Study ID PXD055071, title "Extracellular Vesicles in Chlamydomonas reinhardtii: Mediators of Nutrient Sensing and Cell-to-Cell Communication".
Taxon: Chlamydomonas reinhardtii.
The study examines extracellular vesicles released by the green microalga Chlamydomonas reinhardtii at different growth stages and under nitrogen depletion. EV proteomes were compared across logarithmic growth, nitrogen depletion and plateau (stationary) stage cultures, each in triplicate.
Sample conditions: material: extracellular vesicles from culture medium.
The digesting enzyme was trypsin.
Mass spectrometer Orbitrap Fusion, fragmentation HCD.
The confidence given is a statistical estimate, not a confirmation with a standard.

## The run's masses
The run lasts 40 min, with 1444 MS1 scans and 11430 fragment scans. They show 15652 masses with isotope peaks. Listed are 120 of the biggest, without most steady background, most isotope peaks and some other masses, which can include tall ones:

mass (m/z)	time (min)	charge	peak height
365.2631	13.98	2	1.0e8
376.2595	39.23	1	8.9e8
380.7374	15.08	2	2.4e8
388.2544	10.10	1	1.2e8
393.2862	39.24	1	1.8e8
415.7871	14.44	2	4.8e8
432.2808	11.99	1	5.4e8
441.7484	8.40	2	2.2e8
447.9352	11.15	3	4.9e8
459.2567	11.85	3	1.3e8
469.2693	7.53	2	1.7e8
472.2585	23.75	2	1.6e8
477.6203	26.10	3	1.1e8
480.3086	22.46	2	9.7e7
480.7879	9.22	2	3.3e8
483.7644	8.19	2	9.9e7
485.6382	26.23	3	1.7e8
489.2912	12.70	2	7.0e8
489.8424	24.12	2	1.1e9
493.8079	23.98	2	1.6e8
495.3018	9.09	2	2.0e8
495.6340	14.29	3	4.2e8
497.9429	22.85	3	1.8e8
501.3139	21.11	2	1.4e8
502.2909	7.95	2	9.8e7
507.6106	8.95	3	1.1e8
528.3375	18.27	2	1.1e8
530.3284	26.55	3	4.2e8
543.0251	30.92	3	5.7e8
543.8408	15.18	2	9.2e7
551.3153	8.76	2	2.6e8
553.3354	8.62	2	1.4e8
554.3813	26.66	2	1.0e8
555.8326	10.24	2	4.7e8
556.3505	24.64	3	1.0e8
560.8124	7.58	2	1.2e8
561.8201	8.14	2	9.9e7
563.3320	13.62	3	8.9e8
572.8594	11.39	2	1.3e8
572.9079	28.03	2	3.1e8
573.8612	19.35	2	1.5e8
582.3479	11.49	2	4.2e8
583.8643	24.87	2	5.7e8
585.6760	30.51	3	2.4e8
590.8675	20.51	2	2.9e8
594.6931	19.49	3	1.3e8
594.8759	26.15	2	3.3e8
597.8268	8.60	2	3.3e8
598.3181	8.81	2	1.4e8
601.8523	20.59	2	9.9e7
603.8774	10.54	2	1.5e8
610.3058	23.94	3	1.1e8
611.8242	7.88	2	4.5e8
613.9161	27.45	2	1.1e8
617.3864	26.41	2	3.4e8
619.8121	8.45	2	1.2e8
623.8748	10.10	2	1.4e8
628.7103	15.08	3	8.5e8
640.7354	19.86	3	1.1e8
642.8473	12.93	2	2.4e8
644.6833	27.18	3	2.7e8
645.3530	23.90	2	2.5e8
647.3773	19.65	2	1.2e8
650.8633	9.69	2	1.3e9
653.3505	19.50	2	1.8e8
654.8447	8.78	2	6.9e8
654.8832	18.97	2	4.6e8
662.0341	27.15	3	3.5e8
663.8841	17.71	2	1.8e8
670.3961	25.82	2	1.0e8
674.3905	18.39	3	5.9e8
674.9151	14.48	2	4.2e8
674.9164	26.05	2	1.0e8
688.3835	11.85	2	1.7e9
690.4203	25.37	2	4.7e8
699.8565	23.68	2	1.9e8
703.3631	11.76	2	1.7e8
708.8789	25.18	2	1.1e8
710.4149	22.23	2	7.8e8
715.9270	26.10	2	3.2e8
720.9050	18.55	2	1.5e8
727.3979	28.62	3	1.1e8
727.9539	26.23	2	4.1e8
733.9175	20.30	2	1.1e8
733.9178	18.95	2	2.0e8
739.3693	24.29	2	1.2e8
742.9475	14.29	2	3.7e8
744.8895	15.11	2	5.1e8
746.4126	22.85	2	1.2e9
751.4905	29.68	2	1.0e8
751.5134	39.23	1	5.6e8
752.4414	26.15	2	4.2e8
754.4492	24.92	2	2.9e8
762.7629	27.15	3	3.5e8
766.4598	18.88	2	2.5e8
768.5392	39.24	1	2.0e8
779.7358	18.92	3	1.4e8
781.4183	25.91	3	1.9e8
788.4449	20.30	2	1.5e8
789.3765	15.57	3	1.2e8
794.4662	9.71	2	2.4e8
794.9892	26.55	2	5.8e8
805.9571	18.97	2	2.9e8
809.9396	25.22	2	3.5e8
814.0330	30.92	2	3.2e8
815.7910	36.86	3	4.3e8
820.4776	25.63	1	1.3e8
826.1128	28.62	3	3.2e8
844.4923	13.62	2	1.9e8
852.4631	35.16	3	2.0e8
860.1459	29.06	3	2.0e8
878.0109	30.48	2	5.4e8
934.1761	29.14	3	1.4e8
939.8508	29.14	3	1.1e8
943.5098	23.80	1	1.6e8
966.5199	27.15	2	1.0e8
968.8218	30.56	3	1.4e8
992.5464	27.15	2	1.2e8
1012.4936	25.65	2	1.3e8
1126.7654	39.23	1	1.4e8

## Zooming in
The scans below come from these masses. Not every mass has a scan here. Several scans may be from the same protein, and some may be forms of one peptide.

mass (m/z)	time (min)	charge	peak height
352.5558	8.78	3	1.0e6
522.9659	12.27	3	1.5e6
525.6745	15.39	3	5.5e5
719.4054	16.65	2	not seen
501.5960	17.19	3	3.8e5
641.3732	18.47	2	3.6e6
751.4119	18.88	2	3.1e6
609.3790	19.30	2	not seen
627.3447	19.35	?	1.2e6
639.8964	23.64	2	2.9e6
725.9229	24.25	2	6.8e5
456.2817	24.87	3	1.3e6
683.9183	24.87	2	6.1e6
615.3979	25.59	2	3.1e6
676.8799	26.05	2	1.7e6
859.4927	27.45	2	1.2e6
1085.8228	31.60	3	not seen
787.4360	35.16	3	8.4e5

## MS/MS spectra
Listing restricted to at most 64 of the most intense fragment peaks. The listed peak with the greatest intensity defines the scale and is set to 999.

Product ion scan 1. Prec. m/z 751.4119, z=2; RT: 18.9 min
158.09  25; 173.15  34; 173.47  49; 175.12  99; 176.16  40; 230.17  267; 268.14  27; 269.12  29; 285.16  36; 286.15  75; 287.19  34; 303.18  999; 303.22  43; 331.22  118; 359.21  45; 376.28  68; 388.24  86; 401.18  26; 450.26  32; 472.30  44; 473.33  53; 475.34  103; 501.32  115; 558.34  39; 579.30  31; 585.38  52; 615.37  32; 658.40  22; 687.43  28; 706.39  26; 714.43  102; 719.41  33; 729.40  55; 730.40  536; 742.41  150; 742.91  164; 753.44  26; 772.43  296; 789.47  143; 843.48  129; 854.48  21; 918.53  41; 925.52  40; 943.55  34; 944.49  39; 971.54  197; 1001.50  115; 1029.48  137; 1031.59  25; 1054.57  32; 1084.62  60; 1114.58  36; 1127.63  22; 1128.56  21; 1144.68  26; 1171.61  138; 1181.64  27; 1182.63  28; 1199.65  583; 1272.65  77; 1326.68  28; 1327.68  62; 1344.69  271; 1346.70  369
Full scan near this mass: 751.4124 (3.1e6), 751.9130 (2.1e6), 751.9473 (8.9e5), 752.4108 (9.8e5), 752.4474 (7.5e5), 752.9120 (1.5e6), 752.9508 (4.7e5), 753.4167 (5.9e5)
Candidates:
1. (tmt)-TGLGGDLQLDQR: 99%
Peak assignments: 158.09 -> y1-17, 175.12 -> y1, 230.17 -> tag ion, 286.15 -> y2-17, 303.18 -> y2, 303.22 -> a1, 331.22 -> b1, 388.24 -> b2, 401.18 -> y3-17, 473.33 -> a3, 501.32 -> b3, 558.34 -> b4, 615.37 -> b5, 730.40 -> b6, 742.41 -> precursor-18(2+), 742.91 -> precursor-17(2+), 772.43 -> y6, 843.48 -> b7, 944.49 -> y8, 971.54 -> b8, 1001.50 -> y9, 1084.62 -> b9, 1114.58 -> y10, 1171.61 -> y11, 1181.64 -> b10-18, 1182.63 -> b10-17, 1199.65 -> b10

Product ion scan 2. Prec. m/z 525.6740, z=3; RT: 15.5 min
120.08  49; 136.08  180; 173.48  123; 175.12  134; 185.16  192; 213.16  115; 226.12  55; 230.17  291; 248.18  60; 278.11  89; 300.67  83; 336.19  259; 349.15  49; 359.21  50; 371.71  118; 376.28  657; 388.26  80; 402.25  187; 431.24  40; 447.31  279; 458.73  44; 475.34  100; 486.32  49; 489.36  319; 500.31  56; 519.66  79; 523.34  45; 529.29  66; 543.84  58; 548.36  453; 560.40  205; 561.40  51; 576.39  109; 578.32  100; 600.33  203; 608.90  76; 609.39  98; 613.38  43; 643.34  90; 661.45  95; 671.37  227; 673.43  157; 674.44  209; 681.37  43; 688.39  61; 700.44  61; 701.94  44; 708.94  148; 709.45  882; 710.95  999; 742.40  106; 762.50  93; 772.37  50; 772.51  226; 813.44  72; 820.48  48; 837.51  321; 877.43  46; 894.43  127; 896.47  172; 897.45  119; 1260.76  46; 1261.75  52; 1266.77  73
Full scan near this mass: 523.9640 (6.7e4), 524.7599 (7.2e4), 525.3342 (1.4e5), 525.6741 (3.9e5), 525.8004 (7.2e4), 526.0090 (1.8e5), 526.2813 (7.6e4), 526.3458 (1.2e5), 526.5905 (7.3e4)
Candidates:
1. (tmt)-ESK(tmt)PVSLK(tmt): 65%
Peak assignments: 230.17 -> tag ion, 359.21 -> b1, 376.28 -> y1, 402.25 -> b3(2+), 489.36 -> y2, 500.31 -> b5(2+), 519.66 -> precursor-18(3+), 543.84 -> b6(2+), 576.39 -> y3, 608.90 -> y7(2+), 772.51 -> y5

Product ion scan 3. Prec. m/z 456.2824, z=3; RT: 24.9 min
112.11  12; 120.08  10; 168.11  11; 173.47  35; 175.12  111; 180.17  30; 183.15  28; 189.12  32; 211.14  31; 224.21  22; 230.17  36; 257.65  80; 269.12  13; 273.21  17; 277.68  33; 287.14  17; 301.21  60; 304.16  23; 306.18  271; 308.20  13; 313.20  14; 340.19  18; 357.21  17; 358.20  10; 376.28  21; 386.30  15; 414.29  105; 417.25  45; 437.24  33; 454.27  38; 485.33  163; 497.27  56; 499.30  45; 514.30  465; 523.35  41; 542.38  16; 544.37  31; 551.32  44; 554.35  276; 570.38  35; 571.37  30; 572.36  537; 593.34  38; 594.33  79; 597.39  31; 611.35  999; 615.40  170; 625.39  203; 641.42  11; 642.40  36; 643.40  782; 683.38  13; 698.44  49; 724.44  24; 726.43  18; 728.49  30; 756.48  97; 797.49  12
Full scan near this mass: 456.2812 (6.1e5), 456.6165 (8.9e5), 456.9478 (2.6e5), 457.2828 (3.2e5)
Candidates:
1. (tmt)-ALASAIPPLER: 99%
Peak assignments: 175.12 -> y1, 183.15 -> internal-IP-28, 211.14 -> internal-IP, 230.17 -> tag ion, 257.65 -> y4(2+), 273.21 -> a1, 287.14 -> y2-17, 301.21 -> b1, 304.16 -> y2, 306.18 -> y5(2+), 308.20 -> internal-IPP, 340.19 -> internal-PLE, 386.30 -> a2, 414.29 -> b2, 417.25 -> y3, 437.24 -> internal-PPLE, 485.33 -> b3, 497.27 -> y4-17, 514.30 -> y4, 544.37 -> a4, 554.35 -> b4-18, 572.36 -> b4, 593.34 -> y5-18, 594.33 -> y5-17, 611.35 -> y5, 615.40 -> a5, 625.39 -> b5-18, 643.40 -> b5, 724.44 -> y6, 728.49 -> a6, 756.48 -> b6

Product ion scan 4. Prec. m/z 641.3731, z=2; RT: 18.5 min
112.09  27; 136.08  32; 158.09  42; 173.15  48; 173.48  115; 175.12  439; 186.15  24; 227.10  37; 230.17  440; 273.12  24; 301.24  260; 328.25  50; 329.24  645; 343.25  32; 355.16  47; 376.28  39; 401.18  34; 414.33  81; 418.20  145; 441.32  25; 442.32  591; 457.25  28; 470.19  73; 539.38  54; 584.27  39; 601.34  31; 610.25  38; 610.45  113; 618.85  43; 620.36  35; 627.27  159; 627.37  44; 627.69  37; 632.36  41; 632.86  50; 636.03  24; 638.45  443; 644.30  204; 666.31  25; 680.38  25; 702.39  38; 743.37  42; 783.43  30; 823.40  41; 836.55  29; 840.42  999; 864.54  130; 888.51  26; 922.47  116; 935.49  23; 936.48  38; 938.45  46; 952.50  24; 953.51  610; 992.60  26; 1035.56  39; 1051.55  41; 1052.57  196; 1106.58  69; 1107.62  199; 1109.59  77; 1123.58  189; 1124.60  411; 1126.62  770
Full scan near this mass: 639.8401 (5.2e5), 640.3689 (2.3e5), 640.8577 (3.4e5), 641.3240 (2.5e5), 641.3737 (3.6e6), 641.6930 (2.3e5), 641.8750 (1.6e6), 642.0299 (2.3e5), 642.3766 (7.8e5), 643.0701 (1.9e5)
Candidates:
1. (tmt)-VLPVPEQDR: 99%
Peak assignments: 112.09 -> imm R-17, 158.09 -> y1-17, 175.12 -> y1, 227.10 -> internal-PE, 230.17 -> tag ion, 273.12 -> y2-17, 301.24 -> a1, 329.24 -> b1, 355.16 -> internal-PEQ, 401.18 -> y3-17, 414.33 -> a2, 418.20 -> y3, 442.32 -> b2, 470.19 -> internal-PEQD, 539.38 -> b3, 610.45 -> a4, 627.27 -> y5-17, 632.86 -> precursor-17(2+), 638.45 -> b4, 644.30 -> y5, 666.31 -> internal-PVPEQD, 743.37 -> y6, 823.40 -> y7-17, 836.55 -> a6, 840.42 -> y7, 864.54 -> b6, 935.49 -> y8-18, 936.48 -> y8-17, 953.51 -> y8, 992.60 -> b7, 1107.62 -> b8

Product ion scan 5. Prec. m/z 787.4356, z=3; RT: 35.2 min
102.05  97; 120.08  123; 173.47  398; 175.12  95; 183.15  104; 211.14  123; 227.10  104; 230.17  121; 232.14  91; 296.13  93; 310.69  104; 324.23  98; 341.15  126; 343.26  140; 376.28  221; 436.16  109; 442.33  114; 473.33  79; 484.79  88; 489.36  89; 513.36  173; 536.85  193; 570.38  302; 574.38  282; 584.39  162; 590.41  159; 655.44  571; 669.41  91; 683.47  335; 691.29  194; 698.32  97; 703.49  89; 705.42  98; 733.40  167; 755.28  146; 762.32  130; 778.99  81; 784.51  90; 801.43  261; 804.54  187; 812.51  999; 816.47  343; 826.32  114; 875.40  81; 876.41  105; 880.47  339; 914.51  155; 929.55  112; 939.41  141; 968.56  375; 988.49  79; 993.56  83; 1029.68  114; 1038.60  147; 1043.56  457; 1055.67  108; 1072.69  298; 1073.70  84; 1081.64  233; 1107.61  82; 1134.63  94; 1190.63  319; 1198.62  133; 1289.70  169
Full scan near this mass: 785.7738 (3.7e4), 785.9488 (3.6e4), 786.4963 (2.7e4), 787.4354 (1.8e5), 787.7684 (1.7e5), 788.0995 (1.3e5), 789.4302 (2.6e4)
Candidates:
1. (tmt)-IVAGLEPENTNIFLQM(ox)LGR: 99%
Peak assignments: 102.05 -> imm E, 120.08 -> imm F, 175.12 -> y1, 230.17 -> tag ion, 232.14 -> y2, 341.15 -> internal-PEN, 343.26 -> b1, 442.33 -> b2, 513.36 -> b3, 570.38 -> b4, 669.41 -> y6-64, 683.47 -> b5, 733.40 -> y6, 784.51 -> a6, 812.51 -> b6, 816.47 -> y7-64, 880.47 -> y7, 993.56 -> y8, 1038.60 -> b8, 1107.61 -> y9, 1134.63 -> b9-18

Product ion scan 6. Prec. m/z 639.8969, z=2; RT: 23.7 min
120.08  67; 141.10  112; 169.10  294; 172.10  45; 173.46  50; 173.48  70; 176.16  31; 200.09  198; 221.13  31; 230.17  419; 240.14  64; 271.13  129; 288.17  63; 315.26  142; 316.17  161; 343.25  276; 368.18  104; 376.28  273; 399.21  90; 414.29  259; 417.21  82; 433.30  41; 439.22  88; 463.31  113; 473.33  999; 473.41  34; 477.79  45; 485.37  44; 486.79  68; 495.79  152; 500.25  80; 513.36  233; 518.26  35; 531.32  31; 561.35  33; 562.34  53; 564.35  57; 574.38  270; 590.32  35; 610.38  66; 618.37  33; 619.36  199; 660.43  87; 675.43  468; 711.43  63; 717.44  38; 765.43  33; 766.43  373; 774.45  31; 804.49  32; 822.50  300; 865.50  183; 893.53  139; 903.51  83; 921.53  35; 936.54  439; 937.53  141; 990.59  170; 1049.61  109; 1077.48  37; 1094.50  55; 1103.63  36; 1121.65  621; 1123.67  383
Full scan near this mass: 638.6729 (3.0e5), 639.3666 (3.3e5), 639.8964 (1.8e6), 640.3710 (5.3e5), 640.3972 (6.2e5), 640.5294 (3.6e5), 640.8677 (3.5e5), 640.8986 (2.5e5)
Candidates:
1. (tmt)-IAVFGGEK(tmt): 99%
Peak assignments: 120.08 -> imm F, 230.17 -> tag ion, 315.26 -> a1, 343.25 -> b1, 376.28 -> y1, 414.29 -> b2, 485.37 -> a3, 513.36 -> b3, 562.34 -> y3, 619.36 -> y4, 660.43 -> b4, 717.44 -> b5, 766.43 -> y5, 865.50 -> y6, 903.51 -> b7, 936.54 -> y7

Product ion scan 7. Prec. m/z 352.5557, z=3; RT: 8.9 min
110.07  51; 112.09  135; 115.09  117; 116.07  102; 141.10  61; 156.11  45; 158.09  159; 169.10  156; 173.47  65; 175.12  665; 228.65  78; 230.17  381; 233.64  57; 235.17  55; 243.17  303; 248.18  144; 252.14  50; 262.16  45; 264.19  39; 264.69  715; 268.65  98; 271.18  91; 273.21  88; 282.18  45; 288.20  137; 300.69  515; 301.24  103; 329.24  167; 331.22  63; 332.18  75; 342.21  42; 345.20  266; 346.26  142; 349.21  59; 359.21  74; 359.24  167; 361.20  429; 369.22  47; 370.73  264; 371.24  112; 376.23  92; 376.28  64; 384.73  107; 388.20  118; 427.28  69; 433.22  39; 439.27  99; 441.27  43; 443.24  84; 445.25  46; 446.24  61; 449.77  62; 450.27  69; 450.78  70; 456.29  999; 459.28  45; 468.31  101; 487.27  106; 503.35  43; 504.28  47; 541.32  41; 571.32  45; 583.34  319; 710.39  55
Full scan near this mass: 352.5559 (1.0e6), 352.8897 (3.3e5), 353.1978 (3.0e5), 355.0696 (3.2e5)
Candidates:
1. (tmt)-VRDPALR: 99%
Peak assignments: 112.09 -> imm R-17, 141.10 -> internal-PA-28, 158.09 -> y1-17, 169.10 -> internal-PA, 175.12 -> y1, 228.65 -> y4(2+), 230.17 -> tag ion, 243.17 -> b2(2+), 271.18 -> y2-17, 282.18 -> internal-PAL, 288.20 -> y2, 300.69 -> b3(2+), 301.24 -> a1, 329.24 -> b1, 342.21 -> y3-17, 349.21 -> b4(2+), 359.24 -> y3, 384.73 -> b5(2+), 439.27 -> y4-17, 456.29 -> y4, 468.31 -> b2-17, 571.32 -> y5, 583.34 -> b3-17, 710.39 -> y6-17

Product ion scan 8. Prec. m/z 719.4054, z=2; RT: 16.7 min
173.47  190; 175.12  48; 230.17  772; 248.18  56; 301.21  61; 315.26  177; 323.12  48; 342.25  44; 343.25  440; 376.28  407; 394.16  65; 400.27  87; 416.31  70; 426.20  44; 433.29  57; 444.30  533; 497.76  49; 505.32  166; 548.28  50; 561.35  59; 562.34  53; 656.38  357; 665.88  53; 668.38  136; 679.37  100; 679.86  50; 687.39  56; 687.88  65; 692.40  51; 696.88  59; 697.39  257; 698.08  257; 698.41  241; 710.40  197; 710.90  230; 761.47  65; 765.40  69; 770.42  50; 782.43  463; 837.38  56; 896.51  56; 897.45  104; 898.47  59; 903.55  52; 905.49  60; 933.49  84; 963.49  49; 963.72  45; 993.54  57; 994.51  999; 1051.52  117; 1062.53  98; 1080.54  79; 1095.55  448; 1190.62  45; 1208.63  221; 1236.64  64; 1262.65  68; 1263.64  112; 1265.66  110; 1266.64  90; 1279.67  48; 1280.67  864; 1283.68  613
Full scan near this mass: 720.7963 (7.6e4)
Candidates:
1. (tmt)-LTPDNYEK(tmt): 99%
Peak assignments: 230.17 -> tag ion, 315.26 -> a1, 343.25 -> b1, 376.28 -> y1, 416.31 -> a2, 444.30 -> b2, 497.76 -> y6(2+), 505.32 -> y2, 548.28 -> y7(2+), 656.38 -> b4, 668.38 -> y3, 710.40 -> precursor-18(2+), 710.90 -> precursor-17(2+), 765.40 -> y4-17, 770.42 -> b5, 782.43 -> y4, 897.45 -> y5, 905.49 -> a6, 933.49 -> b6, 994.51 -> y6, 1062.53 -> b7, 1095.55 -> y7

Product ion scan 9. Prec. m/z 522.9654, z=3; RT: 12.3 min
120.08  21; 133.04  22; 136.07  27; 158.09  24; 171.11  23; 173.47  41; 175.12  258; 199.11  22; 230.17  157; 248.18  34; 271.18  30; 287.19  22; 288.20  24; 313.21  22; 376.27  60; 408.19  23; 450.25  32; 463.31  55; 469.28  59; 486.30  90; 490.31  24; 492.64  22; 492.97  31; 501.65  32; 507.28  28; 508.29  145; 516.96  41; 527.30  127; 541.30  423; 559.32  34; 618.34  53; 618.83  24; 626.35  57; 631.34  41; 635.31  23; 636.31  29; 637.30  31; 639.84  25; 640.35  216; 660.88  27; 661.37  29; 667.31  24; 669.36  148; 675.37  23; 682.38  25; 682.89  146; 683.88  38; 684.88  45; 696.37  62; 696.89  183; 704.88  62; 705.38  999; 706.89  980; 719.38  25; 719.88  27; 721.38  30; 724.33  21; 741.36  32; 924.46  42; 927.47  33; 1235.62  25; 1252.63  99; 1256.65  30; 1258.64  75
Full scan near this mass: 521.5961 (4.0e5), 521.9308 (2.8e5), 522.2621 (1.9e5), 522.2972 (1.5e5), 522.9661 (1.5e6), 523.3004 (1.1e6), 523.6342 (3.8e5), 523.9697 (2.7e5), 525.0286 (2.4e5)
Candidates:
1. (tmt)-GYGC(cam)GK(tmt)PTIR: 99%
Peak assignments: 133.04 -> imm C(cam), 136.07 -> imm Y, 158.09 -> y1-17, 175.12 -> y1, 230.17 -> tag ion, 271.18 -> y2-17, 287.19 -> b1, 288.20 -> y2, 450.25 -> b2, 469.28 -> y4-17, 486.30 -> y4, 507.28 -> b3, 516.96 -> precursor-18(3+), 541.30 -> b6(2+), 559.32 -> y8(2+), 631.34 -> b8-18(2+), 640.35 -> b8(2+), 667.31 -> b4, 696.89 -> b9(2+), 724.33 -> b5

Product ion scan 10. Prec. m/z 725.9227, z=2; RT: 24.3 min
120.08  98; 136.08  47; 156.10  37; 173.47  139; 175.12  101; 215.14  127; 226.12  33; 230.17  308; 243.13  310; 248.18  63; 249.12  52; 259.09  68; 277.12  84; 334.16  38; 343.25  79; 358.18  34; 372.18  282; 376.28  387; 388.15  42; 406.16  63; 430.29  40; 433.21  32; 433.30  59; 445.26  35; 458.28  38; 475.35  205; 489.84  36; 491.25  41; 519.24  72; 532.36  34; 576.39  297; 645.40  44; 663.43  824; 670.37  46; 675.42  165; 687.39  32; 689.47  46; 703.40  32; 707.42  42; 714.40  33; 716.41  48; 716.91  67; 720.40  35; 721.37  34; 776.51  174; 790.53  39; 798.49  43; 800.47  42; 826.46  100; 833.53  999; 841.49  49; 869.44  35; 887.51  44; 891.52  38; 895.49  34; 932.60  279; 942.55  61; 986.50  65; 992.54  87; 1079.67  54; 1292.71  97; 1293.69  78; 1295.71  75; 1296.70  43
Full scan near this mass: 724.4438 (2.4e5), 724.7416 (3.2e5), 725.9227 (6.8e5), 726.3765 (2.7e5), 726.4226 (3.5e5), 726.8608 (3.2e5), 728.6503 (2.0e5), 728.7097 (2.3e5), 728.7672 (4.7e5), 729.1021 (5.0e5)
Candidates:
1. LEEFVGISTVK(tmt): 99%
Peak assignments: 120.08 -> imm F, 215.14 -> a2, 230.17 -> tag ion, 243.13 -> b2, 249.12 -> internal-EF-28, 259.09 -> internal-EE, 277.12 -> internal-EF, 372.18 -> b3, 376.28 -> y1, 388.15 -> internal-EEF-18, 406.16 -> internal-EEF, 475.35 -> y2, 491.25 -> a4, 519.24 -> b4, 576.39 -> y3, 663.43 -> y4, 716.91 -> precursor-18(2+), 776.51 -> y5, 833.53 -> y6, 932.60 -> y7, 1079.67 -> y8

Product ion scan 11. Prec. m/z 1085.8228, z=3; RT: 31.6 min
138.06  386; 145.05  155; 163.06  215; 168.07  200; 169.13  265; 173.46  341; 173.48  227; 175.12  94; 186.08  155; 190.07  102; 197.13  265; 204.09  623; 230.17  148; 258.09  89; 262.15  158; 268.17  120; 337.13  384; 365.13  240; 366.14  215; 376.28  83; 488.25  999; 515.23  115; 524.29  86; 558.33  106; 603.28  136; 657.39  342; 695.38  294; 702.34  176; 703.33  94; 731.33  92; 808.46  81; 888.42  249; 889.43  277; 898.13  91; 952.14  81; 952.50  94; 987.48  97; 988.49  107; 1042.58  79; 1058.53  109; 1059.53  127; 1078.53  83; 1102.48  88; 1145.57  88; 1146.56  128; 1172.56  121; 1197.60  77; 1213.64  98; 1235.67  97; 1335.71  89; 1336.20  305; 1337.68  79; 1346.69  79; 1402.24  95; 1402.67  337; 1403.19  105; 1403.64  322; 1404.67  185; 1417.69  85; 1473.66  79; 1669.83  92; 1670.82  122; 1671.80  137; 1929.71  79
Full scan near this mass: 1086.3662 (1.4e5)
Candidates: not identified

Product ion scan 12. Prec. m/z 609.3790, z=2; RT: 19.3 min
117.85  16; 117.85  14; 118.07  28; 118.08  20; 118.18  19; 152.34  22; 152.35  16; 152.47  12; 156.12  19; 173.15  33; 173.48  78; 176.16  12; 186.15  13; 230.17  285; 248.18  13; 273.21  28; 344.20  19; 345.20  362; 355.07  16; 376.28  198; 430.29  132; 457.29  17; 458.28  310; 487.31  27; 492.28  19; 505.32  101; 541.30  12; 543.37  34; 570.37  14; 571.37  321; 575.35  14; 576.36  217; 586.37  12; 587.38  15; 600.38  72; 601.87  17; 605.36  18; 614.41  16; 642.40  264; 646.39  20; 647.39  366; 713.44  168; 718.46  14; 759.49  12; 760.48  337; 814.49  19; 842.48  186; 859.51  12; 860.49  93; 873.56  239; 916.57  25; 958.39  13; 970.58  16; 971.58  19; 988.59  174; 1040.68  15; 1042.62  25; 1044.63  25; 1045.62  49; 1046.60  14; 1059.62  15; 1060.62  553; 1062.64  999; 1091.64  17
Candidates:
1. (tmt)-DILAAEK(tmt): 99%
Peak assignments: 230.17 -> tag ion, 345.20 -> b1, 376.28 -> y1, 430.29 -> a2, 458.28 -> b2, 487.31 -> y2-18, 505.32 -> y2, 543.37 -> a3, 571.37 -> b3, 576.36 -> y3, 600.38 -> precursor-18(2+), 614.41 -> a4, 642.40 -> b4, 647.39 -> y4, 713.44 -> b5, 760.48 -> y5, 814.49 -> a6, 842.48 -> b6, 873.56 -> y6

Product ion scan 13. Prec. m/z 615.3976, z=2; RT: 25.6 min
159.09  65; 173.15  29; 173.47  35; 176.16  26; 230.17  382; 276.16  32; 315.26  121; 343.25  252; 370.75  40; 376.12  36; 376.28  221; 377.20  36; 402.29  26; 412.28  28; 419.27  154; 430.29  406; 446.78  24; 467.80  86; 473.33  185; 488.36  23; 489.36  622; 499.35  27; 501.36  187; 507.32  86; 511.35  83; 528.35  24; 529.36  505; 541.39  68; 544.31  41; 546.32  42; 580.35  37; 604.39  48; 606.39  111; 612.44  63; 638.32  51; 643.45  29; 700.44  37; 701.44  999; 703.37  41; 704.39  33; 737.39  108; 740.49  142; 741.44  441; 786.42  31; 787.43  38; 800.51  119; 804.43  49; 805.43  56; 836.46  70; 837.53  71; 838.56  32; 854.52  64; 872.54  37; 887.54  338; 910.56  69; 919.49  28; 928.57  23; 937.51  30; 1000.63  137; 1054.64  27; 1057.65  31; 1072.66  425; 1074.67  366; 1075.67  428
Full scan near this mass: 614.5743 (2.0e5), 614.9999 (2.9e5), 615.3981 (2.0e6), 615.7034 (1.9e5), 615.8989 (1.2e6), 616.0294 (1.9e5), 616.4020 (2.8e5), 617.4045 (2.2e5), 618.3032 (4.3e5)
Candidates:
1. (tmt)-LSVPDLK(tmt): 95%
Peak assignments: 230.17 -> tag ion, 315.26 -> a1, 343.25 -> b1, 376.28 -> y1, 402.29 -> a2, 412.28 -> b2-18, 430.29 -> b2, 489.36 -> y2, 501.36 -> a3, 511.35 -> b3-18, 529.36 -> b3, 604.39 -> y3, 606.39 -> precursor-18(2+), 701.44 -> y4, 741.44 -> b5, 800.51 -> y5, 854.52 -> b6, 887.54 -> y6

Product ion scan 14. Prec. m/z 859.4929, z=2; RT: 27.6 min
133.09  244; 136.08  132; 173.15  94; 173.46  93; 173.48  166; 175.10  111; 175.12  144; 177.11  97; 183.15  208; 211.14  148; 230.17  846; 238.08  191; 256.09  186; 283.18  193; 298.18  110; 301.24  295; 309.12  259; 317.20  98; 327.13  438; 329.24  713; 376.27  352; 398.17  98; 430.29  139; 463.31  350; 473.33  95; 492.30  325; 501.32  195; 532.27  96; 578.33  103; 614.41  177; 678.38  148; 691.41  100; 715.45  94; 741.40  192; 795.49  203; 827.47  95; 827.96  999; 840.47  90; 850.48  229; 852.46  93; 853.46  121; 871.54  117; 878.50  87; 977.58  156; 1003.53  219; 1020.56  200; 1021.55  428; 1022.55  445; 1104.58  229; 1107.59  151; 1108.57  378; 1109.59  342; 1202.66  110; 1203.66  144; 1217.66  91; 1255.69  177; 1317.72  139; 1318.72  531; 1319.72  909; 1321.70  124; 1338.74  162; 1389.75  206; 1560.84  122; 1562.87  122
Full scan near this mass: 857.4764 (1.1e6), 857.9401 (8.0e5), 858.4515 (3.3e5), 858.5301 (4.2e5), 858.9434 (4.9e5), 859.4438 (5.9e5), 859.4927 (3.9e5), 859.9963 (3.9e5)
Candidates:
1. (tmt)-VTAITYVYDSK(tmt): 99%
Peak assignments: 136.08 -> imm Y, 230.17 -> tag ion, 301.24 -> a1, 329.24 -> b1, 376.27 -> y1, 430.29 -> b2, 463.31 -> y2, 473.33 -> a3, 501.32 -> b3, 578.33 -> y3, 614.41 -> b4, 715.45 -> b5, 741.40 -> y4, 840.47 -> y5, 850.48 -> precursor-18(2+), 878.50 -> b6, 977.58 -> b7, 1003.53 -> y6, 1104.58 -> y7, 1217.66 -> y8, 1255.69 -> b9, 1389.75 -> y10

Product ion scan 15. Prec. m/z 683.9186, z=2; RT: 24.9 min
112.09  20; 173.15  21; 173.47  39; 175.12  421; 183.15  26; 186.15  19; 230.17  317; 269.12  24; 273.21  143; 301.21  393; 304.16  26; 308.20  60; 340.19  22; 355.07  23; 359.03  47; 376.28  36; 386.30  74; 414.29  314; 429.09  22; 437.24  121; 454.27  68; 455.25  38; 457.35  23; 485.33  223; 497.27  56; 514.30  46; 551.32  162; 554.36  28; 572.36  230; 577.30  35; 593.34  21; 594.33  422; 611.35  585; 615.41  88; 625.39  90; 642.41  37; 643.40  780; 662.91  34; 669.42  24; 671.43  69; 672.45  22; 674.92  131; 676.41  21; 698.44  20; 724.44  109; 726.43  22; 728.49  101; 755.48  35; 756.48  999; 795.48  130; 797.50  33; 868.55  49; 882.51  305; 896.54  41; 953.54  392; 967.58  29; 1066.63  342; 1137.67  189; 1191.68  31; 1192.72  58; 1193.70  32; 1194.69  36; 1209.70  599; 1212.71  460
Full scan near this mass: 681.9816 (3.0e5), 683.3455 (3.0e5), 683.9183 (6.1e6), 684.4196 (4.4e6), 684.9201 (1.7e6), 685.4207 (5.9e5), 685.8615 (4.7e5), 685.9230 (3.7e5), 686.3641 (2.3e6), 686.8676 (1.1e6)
Same neutral mass as scan 3, in a different charge state and at about the same time. Recurring here: scan 3's b4, b5, b6, y1, y2, y4, y5 and y6.
Candidates:
1. (tmt)-ALASAIPPLER: 99%
Peak assignments: 112.09 -> imm R-17, 175.12 -> y1, 230.17 -> tag ion, 273.21 -> a1, 301.21 -> b1, 304.16 -> y2, 308.20 -> internal-IPP, 340.19 -> internal-PLE, 386.30 -> a2, 414.29 -> b2, 437.24 -> internal-PPLE, 485.33 -> b3, 497.27 -> y4-17, 514.30 -> y4, 554.36 -> b4-18, 572.36 -> b4, 593.34 -> y5-18, 594.33 -> y5-17, 611.35 -> y5, 615.41 -> a5, 625.39 -> b5-18, 643.40 -> b5, 674.92 -> precursor-18(2+), 724.44 -> y6, 728.49 -> a6, 756.48 -> b6, 795.48 -> y7, 882.51 -> y8, 953.54 -> y9, 1066.63 -> y10, 1192.72 -> b10

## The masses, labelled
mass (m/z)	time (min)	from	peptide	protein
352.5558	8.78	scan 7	(tmt)-VRDPALR	Uncharacterized protein (A0A2K3CS00)
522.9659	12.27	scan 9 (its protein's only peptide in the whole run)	(tmt)-GYGC(cam)GK(tmt)PTIR	Uncharacterized protein (A8IUY6) (rests on one peptide)
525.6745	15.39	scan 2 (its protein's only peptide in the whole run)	(tmt)-ESK(tmt)PVSLK(tmt) (uncertain)	glutamine--tRNA ligase (A0A2K3CXL9), if the peptide is right (rests on one peptide)
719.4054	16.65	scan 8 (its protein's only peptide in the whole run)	(tmt)-LTPDNYEK(tmt)	MI domain-containing protein (A0A2K3CNL9) (rests on one peptide)
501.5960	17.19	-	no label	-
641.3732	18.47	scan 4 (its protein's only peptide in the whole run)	(tmt)-VLPVPEQDR	CREG-like beta-barrel domain-containing protein (A0A2K3DAH2) (rests on one peptide)
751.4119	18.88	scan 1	(tmt)-TGLGGDLQLDQR	Uncharacterized protein (A0A2K3CS00)
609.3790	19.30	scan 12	(tmt)-DILAAEK(tmt)	TRAF3-interacting protein 1 (A8JBY2)
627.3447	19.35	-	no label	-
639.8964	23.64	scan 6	(tmt)-IAVFGGEK(tmt)	Leucine-rich repeat-containing N-terminal plant-type domain-containing protein (A0A2K3CRH8)
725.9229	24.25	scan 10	LEEFVGISTVK(tmt)	Oxidation resistance protein 1 (A0A2K3DAE8)
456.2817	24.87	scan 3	(tmt)-ALASAIPPLER	Oxidation resistance protein 1 (A0A2K3DAE8)
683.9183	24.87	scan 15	(tmt)-ALASAIPPLER	Oxidation resistance protein 1 (A0A2K3DAE8)
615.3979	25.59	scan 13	(tmt)-LSVPDLK(tmt)	Leucine-rich repeat-containing N-terminal plant-type domain-containing protein (A0A2K3CRH8)
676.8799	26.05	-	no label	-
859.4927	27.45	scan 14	(tmt)-VTAITYVYDSK(tmt)	Leucine-rich repeat-containing N-terminal plant-type domain-containing protein (A0A2K3CRH8)
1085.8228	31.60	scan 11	no label	-
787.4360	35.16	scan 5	(tmt)-IVAGLEPENTNIFLQM(ox)LGR	TRAF3-interacting protein 1 (A8JBY2)

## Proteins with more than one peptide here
- Scans 1 and 7: 2 peptides of Uncharacterized protein (CHLRE_17g744147v5, A0A2K3CS00). These scans cover residues 1626-1632 and 1925-1936 of its 2168 residues.
- Scans 3, 10 and 15: 2 peptides of Oxidation resistance protein 1 (CHLRE_10g439550v5, A0A2K3DAE8). These scans cover residues 149-159 and 297-307 of its 453 residues.
- Scans 5 and 12: 2 peptides of TRAF3-interacting protein 1 (CHLRE_11g467739v5, A8JBY2). These scans cover residues 97-115 and 351-357 of its 510 residues.
- Scans 6, 13 and 14: 3 peptides of Leucine-rich repeat-containing N-terminal plant-type domain-containing protein (CHLRE_17g737400v5, A0A2K3CRH8). These scans cover residues 802-812, 1095-1102 and 1374-1380 of its 1606 residues.